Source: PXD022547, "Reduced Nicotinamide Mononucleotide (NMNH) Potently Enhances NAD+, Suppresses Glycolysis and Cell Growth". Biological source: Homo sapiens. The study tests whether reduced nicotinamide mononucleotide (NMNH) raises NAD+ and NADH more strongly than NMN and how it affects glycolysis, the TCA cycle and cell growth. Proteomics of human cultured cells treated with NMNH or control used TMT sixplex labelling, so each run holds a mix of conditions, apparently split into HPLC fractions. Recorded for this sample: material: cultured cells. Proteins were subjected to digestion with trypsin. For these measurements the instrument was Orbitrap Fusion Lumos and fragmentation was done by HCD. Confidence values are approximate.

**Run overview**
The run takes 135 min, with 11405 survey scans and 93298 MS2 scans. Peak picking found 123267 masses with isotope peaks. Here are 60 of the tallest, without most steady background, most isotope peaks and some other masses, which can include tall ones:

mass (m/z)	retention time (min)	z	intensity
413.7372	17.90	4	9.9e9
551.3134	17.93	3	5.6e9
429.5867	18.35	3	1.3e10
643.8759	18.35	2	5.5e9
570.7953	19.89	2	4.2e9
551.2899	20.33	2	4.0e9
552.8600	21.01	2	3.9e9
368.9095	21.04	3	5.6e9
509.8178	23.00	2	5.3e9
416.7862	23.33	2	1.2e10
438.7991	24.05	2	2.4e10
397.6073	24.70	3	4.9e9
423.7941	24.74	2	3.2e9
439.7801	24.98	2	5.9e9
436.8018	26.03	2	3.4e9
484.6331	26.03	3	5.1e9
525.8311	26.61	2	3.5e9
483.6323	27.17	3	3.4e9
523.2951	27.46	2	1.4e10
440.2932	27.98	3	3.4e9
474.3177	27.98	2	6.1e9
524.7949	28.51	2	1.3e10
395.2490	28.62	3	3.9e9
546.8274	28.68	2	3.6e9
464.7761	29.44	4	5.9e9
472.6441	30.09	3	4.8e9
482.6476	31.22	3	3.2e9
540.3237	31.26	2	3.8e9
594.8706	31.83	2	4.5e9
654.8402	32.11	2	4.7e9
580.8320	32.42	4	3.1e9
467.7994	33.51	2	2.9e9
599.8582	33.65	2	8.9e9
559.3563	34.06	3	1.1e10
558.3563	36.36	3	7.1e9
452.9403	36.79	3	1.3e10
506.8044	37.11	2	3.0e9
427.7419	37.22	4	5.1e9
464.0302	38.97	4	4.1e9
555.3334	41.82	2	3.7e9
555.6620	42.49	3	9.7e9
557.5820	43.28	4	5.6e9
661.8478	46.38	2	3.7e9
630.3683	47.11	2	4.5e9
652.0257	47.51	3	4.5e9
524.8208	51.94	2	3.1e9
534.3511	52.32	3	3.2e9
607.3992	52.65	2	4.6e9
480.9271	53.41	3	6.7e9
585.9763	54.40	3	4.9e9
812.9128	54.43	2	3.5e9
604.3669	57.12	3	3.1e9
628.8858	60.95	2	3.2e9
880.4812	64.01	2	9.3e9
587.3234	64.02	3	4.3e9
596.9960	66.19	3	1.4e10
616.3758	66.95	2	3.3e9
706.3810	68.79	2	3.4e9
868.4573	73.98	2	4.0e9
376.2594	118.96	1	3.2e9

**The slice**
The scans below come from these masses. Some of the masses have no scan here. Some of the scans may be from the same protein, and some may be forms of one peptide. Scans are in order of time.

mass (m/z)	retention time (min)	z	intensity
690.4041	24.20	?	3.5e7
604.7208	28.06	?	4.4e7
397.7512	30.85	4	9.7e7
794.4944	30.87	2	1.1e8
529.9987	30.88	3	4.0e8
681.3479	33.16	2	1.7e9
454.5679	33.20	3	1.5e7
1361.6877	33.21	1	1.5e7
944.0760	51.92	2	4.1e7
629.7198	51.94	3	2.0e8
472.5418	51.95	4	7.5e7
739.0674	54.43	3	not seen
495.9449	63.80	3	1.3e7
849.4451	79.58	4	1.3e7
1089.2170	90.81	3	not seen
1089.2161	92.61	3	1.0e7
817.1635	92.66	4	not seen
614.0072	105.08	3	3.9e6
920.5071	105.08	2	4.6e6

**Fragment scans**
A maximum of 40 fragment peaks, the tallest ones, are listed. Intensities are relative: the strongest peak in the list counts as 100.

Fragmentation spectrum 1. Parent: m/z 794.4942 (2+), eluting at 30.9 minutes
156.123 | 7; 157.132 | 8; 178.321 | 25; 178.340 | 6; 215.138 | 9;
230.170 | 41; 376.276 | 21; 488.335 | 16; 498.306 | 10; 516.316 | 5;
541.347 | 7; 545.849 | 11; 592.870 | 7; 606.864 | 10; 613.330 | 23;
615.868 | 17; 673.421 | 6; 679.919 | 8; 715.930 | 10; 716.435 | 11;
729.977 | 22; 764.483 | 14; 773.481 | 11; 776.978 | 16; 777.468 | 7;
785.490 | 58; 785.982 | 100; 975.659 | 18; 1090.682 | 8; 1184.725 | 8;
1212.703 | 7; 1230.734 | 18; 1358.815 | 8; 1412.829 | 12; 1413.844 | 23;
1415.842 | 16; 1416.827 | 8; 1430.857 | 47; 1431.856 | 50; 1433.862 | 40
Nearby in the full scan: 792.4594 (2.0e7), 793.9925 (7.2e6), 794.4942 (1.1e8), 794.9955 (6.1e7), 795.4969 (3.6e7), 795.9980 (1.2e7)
Fragment annotation: y1 +K(tmt) = 376.276, y4 +IK(tmt)E = 975.659, y4^2+ = 488.335, y5 +D = 1090.682, y5^2+ = 545.849, y7^2+ +VR = 673.421, y8^2+ +I = 729.977, b4 = 498.306, b5 +D = 613.330, b8 +IK(tmt)E = 1212.703, b8^2+ = 606.864, a2 = 215.138, a8 = 1184.725, precursor-H2O^2+ = 785.490, precursor-NH3^2+ = 785.982, intact tag = 230.170
Call: EIVRDIK(tmt)EK(tmt), probability 0.95

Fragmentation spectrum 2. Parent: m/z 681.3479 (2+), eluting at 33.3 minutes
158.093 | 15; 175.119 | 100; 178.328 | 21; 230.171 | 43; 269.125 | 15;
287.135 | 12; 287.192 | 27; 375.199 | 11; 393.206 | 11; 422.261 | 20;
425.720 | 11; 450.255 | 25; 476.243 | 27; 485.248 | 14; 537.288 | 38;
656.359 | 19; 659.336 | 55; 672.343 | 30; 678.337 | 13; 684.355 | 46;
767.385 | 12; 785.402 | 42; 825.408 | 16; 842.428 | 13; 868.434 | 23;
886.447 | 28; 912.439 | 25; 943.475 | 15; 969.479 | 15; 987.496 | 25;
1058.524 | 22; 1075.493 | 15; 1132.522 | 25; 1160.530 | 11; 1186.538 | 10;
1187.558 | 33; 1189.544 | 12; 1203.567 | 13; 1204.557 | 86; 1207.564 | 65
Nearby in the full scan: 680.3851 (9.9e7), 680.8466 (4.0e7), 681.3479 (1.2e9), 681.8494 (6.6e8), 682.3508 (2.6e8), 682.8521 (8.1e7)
Fragment annotation: y1 +R = 175.119, y3 +AE = 375.199, y4 +T = 476.243, y6 +TT = 678.337, y7 +F = 825.408, y8 +S = 912.439, y9 +Y = 1075.493, b1 +(tmt)-G = 287.192, b2 +Y = 450.255, b3 +S = 537.288, b4 +F = 684.355, b5 +T = 785.402, b6 +T = 886.447, b7 +T = 987.496, b8 +A = 1058.524, b9 +E = 1187.558, y1-NH3 = 158.093, y2-NH3 = 287.135, b5-H2O = 767.385, b6-H2O = 868.434, b7-H2O = 969.479, a2 = 422.261, a4 = 656.359, precursor-H2O^2+ = 672.343, intact tag = 230.171
Call: (tmt)-GYSFTTTAER, probability 0.99

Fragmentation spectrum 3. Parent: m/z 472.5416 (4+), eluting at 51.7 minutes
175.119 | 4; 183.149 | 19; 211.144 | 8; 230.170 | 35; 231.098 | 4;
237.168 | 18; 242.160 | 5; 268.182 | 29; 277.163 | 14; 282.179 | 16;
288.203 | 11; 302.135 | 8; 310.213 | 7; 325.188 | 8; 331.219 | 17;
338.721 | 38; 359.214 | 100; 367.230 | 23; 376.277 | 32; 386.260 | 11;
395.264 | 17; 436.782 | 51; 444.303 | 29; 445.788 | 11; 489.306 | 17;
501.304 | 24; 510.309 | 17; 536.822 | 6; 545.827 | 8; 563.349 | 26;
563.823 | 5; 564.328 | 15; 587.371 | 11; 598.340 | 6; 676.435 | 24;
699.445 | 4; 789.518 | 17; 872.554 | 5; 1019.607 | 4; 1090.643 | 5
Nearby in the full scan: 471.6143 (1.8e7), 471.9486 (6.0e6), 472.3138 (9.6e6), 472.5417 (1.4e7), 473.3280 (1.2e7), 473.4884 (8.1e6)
Fragment annotation: y1 +K(tmt) = 376.277, y2^2+ +P = 237.168, y3 +N = 587.371, b1 +(tmt)-H = 367.230, b3 +PV = 563.349, b3^2+ = 282.179, b4 +L = 676.435, b4^2+ = 338.721, b5 +L = 789.518, b5^2+ = 395.264, b6^2+ +T = 445.788, b7 +E = 1019.607, b7^2+ = 510.309, b8 +A = 1090.643, b8^2+ = 545.827, b5-H2O^2+ = 386.260, b6-H2O = 872.554, b6-H2O^2+ = 436.782, b7-H2O^2+ = 501.304, b8-H2O^2+ = 536.822, int. PL-CO = 183.149, int. PL = 211.144, int. TE = 231.098, int. TEA = 302.135, int. PVL = 310.213, int. PLN = 325.188, intact tag = 230.170
Call: (tmt)-HPVLLTEAPLNPK(tmt), probability 0.99

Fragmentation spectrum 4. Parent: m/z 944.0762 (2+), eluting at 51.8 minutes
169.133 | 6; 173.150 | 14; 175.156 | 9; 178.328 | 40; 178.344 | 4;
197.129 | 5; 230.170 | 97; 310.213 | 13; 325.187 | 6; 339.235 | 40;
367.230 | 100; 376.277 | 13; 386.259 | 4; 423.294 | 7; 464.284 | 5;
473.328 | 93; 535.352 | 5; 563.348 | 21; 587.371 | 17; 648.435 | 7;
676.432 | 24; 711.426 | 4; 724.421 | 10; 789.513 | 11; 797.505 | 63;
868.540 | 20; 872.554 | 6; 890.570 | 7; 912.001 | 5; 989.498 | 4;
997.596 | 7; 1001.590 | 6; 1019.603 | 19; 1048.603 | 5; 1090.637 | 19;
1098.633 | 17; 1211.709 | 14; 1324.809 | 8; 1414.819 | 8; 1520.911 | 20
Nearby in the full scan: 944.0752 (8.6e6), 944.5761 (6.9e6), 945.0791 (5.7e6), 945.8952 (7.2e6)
Same neutral mass as scan 3, at another charge and at about the same time. Recurring here: scan 3's b1, b3, b4, b5, b7, b8, y1 and y3.
Fragment annotation: y1 +K(tmt) = 376.277, y2 +P = 473.328, y3 +N = 587.371, y5 +PL = 797.505, y6 +A = 868.540, y7 +E = 997.596, y8 +T = 1098.633, y9 +L = 1211.709, y10 +L = 1324.809, y12 +PV = 1520.911, b1 +(tmt)-H = 367.230, b2 +P = 464.284, b3 +V = 563.348, b4 +L = 676.432, b5 +L = 789.513, b6 +T = 890.570, b7 +E = 1019.603, b8 +A = 1090.637, b11 +PLN = 1414.819, b6-H2O = 872.554, b7-H2O = 1001.590, a1 = 339.235, a3 = 535.352, a4 = 648.435, int. PV-CO = 169.133, int. PV = 197.129, int. PVL = 310.213, int. PLN = 325.187, int. PVLL = 423.294, intact tag = 230.170
Call: (tmt)-HPVLLTEAPLNPK(tmt), probability 0.99

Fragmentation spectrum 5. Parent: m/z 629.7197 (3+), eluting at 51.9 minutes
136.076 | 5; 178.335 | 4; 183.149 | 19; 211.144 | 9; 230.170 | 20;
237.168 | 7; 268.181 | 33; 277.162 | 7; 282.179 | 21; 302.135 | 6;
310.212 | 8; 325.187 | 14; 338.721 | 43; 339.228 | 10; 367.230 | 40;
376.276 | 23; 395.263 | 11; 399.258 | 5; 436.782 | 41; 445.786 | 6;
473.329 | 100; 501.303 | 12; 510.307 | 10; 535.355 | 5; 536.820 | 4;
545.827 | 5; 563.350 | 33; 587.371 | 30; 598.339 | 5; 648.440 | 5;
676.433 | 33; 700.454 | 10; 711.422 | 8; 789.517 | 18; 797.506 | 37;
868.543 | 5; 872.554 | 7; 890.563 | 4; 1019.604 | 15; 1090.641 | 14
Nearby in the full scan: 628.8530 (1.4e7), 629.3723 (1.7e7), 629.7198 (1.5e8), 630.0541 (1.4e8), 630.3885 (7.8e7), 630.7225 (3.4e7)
Same neutral mass as scan 3, in a different charge state and at about the same time. Recurring here: scan 3's b6^2+, b7, b7^2+, b8, b8^2+, y1, y2^2+ and y3.
Fragment annotation: y1 +K(tmt) = 376.276, y2 +P = 473.329, y2^2+ = 237.168, y3 +N = 587.371, y4 +L = 700.454, y5 +P = 797.506, y5^2+ = 399.258, y6 +A = 868.543, b1 +(tmt)-H = 367.230, b3 +PV = 563.350, b3^2+ = 282.179, b4 +L = 676.433, b4^2+ = 338.721, b5 +L = 789.517, b5^2+ = 395.263, b6 +T = 890.563, b6^2+ = 445.786, b7 +E = 1019.604, b7^2+ = 510.307, b8 +A = 1090.641, b8^2+ = 545.827, b6-H2O = 872.554, b6-H2O^2+ = 436.782, b7-H2O^2+ = 501.303, b8-H2O^2+ = 536.820, a3 = 535.355, a4 = 648.440, int. PL-CO = 183.149, int. PL = 211.144, int. TEA = 302.135, int. PVL = 310.212, int. PLN = 325.187, intact tag = 230.170
Call: (tmt)-HPVLLTEAPLNPK(tmt), probability 0.99

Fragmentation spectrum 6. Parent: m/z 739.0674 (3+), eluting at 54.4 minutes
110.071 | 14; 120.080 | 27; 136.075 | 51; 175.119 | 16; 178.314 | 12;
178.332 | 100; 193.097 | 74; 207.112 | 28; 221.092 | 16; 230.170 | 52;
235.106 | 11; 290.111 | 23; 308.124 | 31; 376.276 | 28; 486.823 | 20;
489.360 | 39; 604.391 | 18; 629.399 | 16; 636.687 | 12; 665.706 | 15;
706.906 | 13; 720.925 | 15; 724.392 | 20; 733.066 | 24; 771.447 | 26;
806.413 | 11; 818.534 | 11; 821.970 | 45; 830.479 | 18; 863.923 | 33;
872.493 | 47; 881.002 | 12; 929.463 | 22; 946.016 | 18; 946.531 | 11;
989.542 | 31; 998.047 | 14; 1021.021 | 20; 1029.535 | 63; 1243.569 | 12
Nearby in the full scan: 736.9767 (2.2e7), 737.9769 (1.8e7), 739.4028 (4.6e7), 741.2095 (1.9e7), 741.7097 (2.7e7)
Fragment annotation: y1 +K(tmt) = 376.276, y2 +I = 489.360, y3 +D = 604.391, y6^2+ +IVR = 486.823, y8^2+ +RE = 629.399, y12^2+ = 830.479, y13^2+ +T = 881.002, y15^2+ +SF = 998.047, y15^3+ = 665.706, b2 +GY = 221.092, b3 +S = 308.124, b11 = 1243.569, b14^2+ +IVR = 806.413, b15^2+ +D = 863.923, y10-NH3^2+ = 720.925, y11-NH3^2+ = 771.447, y12-NH3^2+ = 821.970, y13-NH3^2+ = 872.493, y14-NH3^2+ = 946.016, y15-NH3^2+ = 989.542, b3-H2O = 290.111, a2 = 193.097, precursor-H2O^3+ = 733.066, int. SF-CO = 207.112, int. SF = 235.106, F immonium = 120.080, Y immonium = 136.075, intact tag = 230.170
Call: GYSFTTTAEREIVRDIK(tmt), probability 0.99

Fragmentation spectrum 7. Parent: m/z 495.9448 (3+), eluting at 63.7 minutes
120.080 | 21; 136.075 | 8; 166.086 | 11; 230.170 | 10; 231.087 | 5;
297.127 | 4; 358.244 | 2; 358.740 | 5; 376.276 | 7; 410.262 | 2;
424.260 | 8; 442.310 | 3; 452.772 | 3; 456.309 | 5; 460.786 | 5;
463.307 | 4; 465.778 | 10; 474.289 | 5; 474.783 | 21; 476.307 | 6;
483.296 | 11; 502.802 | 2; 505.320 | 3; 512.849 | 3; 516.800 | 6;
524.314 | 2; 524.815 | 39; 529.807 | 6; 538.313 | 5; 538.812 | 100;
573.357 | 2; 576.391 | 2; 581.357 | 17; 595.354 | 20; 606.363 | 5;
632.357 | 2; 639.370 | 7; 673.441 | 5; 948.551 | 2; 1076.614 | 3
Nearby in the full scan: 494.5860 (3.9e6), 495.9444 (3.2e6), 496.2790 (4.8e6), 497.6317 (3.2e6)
Fragment annotation: y1 +F = 166.086, y2 +M = 297.127, b2^2+ +(tmt)-EK(tmt) = 358.740, b3^2+ +M = 424.260, b4 +T = 948.551, b4^2+ = 474.783, b5 +Q = 1076.614, b5^2+ = 538.812, b6^2+ +I = 595.354, b4-H2O^2+ = 465.778, b5-H2O^2+ = 529.807, F immonium = 120.080, intact tag = 230.170
Call: (tmt)-EK(tmt)MTQIMF, probability 0.99

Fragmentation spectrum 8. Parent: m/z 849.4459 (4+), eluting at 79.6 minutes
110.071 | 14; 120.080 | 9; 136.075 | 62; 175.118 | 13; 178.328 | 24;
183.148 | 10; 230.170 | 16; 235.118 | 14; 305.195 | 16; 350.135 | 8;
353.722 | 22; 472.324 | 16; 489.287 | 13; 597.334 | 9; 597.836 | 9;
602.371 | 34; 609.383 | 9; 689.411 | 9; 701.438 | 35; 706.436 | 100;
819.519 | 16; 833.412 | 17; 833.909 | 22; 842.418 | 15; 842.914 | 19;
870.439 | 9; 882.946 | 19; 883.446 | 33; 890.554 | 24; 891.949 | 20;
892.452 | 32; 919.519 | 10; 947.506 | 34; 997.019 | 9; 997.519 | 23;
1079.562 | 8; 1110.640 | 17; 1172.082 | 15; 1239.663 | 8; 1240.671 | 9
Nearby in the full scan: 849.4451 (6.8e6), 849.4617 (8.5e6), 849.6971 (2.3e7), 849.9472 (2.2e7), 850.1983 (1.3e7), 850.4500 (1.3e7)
Fragment annotation: y1 +R = 175.118, y4 +AIL = 472.324, y5 +H = 609.383, y5^2+ = 305.195, y6 +P = 706.436, y6^2+ = 353.722, y7 +L = 819.519, y8 +A = 890.554, y10 +GY = 1110.640, b3 +(tmt)-TTG = 489.287, b4 +I = 602.371, b5 +V = 701.438, b7 +MD = 947.506, b15^2+ = 842.418, b16^2+ +V = 891.949, b18^2+ +PI = 997.019, y6-NH3 = 689.411, b15-H2O^2+ = 833.412, b16-H2O^2+ = 882.946, int. PH = 235.118, int. YEG = 350.135, H immonium = 110.071, Y immonium = 136.075, intact tag = 230.170, b15-H2O^2+ isotope = 833.909, b15^2+ isotope = 842.914, b16-H2O^2+ isotope = 883.446, b16^2+ isotope = 892.452
Call: (tmt)-TTGIVMDSGD(-h2o)GVTHTVPIYEGYALPHAILR, probability 0.40; else (tmt)-TTGIVMDSGDGVT(-h2o)HTVPIYEGYALPHAILR, probability 0.15; else (tmt)-TTGIVMDSGDGVTHT(-h2o)VPIYEGYALPHAILR, probability 0.15; else (tmt)-TTGIVMDS(-h2o)GDGVTHTVPIYEGYALPHAILR, probability 0.15
Localization is not certain.

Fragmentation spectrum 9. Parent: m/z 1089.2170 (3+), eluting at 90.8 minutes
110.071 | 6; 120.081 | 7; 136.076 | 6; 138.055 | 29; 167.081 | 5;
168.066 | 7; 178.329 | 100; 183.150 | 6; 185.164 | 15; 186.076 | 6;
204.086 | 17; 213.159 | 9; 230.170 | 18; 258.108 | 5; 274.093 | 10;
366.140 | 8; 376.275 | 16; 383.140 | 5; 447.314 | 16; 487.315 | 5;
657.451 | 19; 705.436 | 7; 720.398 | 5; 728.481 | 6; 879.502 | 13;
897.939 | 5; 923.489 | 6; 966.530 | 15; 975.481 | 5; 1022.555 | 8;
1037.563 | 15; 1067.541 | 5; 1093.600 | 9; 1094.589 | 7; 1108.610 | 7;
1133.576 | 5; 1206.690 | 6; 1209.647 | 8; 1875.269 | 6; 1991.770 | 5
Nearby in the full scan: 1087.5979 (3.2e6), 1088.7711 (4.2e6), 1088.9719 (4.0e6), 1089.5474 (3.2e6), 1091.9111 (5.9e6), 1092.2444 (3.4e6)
Fragment annotation: y1 +K(tmt) = 376.275, y4 +SLE = 705.436, y6 +SS = 879.502, y7 +S = 966.530, y8 +A = 1037.563, y9 +A = 1108.610, y10 +T = 1209.647, b2 +EK(tmt) = 487.315, b5 +LC(cam)Y = 923.489, b6 +V = 1022.555, b7 +A = 1093.600, b8 +L = 1206.690, F immonium = 120.081, Y immonium = 136.076, intact tag = 230.170
Call: EK(tmt)LC(cam)YVALDFEQEMATAASSSSLEK(tmt), probability 0.99

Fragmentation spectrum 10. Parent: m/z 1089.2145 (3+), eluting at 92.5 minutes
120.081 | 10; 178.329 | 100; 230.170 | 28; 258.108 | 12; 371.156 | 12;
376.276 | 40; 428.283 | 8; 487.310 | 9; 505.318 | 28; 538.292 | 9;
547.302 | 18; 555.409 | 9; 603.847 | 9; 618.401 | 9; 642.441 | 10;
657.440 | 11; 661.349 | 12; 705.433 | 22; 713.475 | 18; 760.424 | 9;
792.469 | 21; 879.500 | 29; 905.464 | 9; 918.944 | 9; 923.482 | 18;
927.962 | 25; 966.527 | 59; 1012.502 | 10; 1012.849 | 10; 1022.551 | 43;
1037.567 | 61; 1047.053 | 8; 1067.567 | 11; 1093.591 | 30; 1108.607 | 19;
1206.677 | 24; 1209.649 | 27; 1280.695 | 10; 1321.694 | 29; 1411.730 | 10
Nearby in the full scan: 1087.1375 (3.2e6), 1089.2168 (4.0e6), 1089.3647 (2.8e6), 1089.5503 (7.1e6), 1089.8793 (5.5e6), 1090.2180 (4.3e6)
Same precursor as scan 9, but 2 min later. The peaks in common include that scan's b8, y1, y4, y6, y7, y8, y9 and y10.
Fragment annotation: y1 +K(tmt) = 376.276, y2 +E = 505.318, y3 +L = 618.401, y4 +S = 705.433, y5 +S = 792.469, y6 +S = 879.500, y7 +S = 966.527, y8 +A = 1037.567, y9 +A = 1108.607, y10 +T = 1209.649, y11 +A = 1280.695, y12 +M = 1411.730, b2 +EK(tmt) = 487.310, b4 +LC(cam) = 760.424, b5 +Y = 923.482, b6 +V = 1022.551, b7 +A = 1093.591, b7^2+ = 547.302, b8 +L = 1206.677, b8^2+ = 603.847, b9 +D = 1321.694, b9^2+ = 661.349, b13^2+ = 927.962, b5-H2O = 905.464, b7-H2O^2+ = 538.292, b13-H2O^2+ = 918.944, int. EQ = 258.108, F immonium = 120.081, intact tag = 230.170
Call: EK(tmt)LC(cam)YVALDFEQEMATAASSSSLEK(tmt), probability 0.85; else K(tmt)ELC(cam)YVALDFEQEMATAASSSSLEK(tmt), probability 0.10
The order of two neighbouring residues is in doubt.

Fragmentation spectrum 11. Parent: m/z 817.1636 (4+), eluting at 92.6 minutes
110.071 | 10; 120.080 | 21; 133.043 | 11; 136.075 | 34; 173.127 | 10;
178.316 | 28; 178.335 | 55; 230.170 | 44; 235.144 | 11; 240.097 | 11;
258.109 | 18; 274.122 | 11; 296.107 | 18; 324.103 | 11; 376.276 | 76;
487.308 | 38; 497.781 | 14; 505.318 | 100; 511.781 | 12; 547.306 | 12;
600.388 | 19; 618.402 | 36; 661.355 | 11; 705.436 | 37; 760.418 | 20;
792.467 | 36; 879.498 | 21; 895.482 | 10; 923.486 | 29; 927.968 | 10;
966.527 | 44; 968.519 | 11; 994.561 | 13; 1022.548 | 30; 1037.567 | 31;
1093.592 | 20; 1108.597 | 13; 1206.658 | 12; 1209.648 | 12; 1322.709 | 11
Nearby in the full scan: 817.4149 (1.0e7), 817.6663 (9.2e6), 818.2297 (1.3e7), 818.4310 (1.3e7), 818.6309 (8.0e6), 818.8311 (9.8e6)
The same neutral mass as scan 10, at another charge and at about the same time. Shared peaks include scan 10's y3, y4, y5, y6, y7, y8, y9 and y10.
Fragment annotation: y1 +K(tmt) = 376.276, y2 +E = 505.318, y3 +L = 618.402, y4 +S = 705.436, y5 +S = 792.467, y6 +S = 879.498, y7 +S = 966.527, y8 +A = 1037.567, y9 +A = 1108.597, y10 +T = 1209.648, b2 +EK(tmt) = 487.308, b3 +L = 600.388, b4 +C(cam) = 760.418, b5 +Y = 923.486, b6 +V = 1022.548, b6^2+ = 511.781, b7 +A = 1093.592, b9^2+ +LD = 661.355, b13^2+ = 927.968, a6 = 994.561, int. EQ-H2O = 240.097, int. EQ = 258.109, int. LC(cam) = 274.122, int. C(cam)Y-CO = 296.107, int. C(cam)Y = 324.103, F immonium = 120.080, C(cam) immonium = 133.043, Y immonium = 136.075, intact tag = 230.170
Call: EK(tmt)LC(cam)YVALDFEQEMATAASSSSLEK(tmt), probability 0.85; else K(tmt)ELC(cam)YVALDFEQEMATAASSSSLEK(tmt), probability 0.15
The order of two neighbouring residues is in doubt.

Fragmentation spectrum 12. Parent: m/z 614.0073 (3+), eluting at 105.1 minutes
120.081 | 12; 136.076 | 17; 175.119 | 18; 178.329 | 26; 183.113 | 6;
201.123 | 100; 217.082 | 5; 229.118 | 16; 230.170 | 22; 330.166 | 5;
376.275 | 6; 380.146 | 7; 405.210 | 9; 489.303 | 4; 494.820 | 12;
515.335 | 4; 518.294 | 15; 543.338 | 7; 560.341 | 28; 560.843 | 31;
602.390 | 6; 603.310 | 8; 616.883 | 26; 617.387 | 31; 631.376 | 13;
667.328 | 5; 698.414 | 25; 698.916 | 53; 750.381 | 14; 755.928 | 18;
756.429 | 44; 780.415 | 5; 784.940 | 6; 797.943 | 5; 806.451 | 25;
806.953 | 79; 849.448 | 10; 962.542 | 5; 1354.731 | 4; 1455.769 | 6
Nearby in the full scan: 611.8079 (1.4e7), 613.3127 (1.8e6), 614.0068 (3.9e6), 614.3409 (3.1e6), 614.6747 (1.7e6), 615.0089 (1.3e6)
Fragment annotation: y1 +R = 175.119, y3 +TE = 405.210, y4 +L = 518.294, y5 +I = 631.376, y6^2+ +K(tmt) = 494.820, y7^2+ +M = 560.341, y8^2+ +L = 616.883, y9^2+ +Y = 698.414, y10^2+ +D = 755.928, y11^2+ +T = 806.451, b2 +DL = 229.118, b3 +T = 330.166, y11-NH3^2+ = 797.943, a2 = 201.123, int. TD = 217.082, int. TDY = 380.146, int. MK(tmt) = 489.303, int. LMK(tmt) = 602.390, Y immonium = 136.076, intact tag = 230.170, y7^2+ isotope = 560.843, y8^2+ isotope = 617.387
Call: DLTDYLMK(tmt)ILTER, probability 0.99

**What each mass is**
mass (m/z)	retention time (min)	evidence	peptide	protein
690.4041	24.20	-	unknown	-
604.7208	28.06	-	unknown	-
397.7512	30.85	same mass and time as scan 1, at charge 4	EIVRDIK(tmt)EK(tmt)	ACTG1 (or a close relative)
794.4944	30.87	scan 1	EIVRDIK(tmt)EK(tmt)	ACTG1 (or a close relative)
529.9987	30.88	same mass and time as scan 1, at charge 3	EIVRDIK(tmt)EK(tmt)	ACTG1 (or a close relative)
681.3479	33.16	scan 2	(tmt)-GYSFTTTAER	ACTG1 (or a close relative)
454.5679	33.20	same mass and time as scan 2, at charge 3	(tmt)-GYSFTTTAER	ACTG1 (or a close relative)
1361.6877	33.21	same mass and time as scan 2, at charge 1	(tmt)-GYSFTTTAER	ACTG1 (or a close relative)
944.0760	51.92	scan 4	(tmt)-HPVLLTEAPLNPK(tmt)	ACTG1 (or a close relative)
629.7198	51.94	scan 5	(tmt)-HPVLLTEAPLNPK(tmt)	ACTG1 (or a close relative)
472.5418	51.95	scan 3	(tmt)-HPVLLTEAPLNPK(tmt)	ACTG1 (or a close relative)
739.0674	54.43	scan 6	GYSFTTTAEREIVRDIK(tmt)	ACTG1 (or a close relative)
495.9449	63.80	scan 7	(tmt)-EK(tmt)MTQIMF	ACTG1 (or a close relative)
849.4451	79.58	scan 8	(tmt)-TTGIVMDSGD(-h2o)GVTHTVPIYEGYALPHAILR (site uncertain)	ACTG1 (or a close relative)
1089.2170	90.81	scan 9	EK(tmt)LC(cam)YVALDFEQEMATAASSSSLEK(tmt)	ACTG1 (or a close relative)
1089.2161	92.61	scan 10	EK(tmt)LC(cam)YVALDFEQEMATAASSSSLEK(tmt)	ACTG1 (or a close relative)
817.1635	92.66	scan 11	EK(tmt)LC(cam)YVALDFEQEMATAASSSSLEK(tmt)	ACTG1 (or a close relative)
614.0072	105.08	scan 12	DLTDYLMK(tmt)ILTER	ACTG1 (or a close relative)
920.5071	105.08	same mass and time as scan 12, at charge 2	DLTDYLMK(tmt)ILTER	ACTG1 (or a close relative)

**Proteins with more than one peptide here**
- Scans 1, 2, 3, 4, 5, 6, 7, 8, 9, 10, 11 and 12: 8 peptides of Actin, cytoplasmic 2 (ACTG1, P63261). These scans cover residues 101-113, 117-124, 148-177 and 184-238 of its 375 residues. Each could also come from a close relative.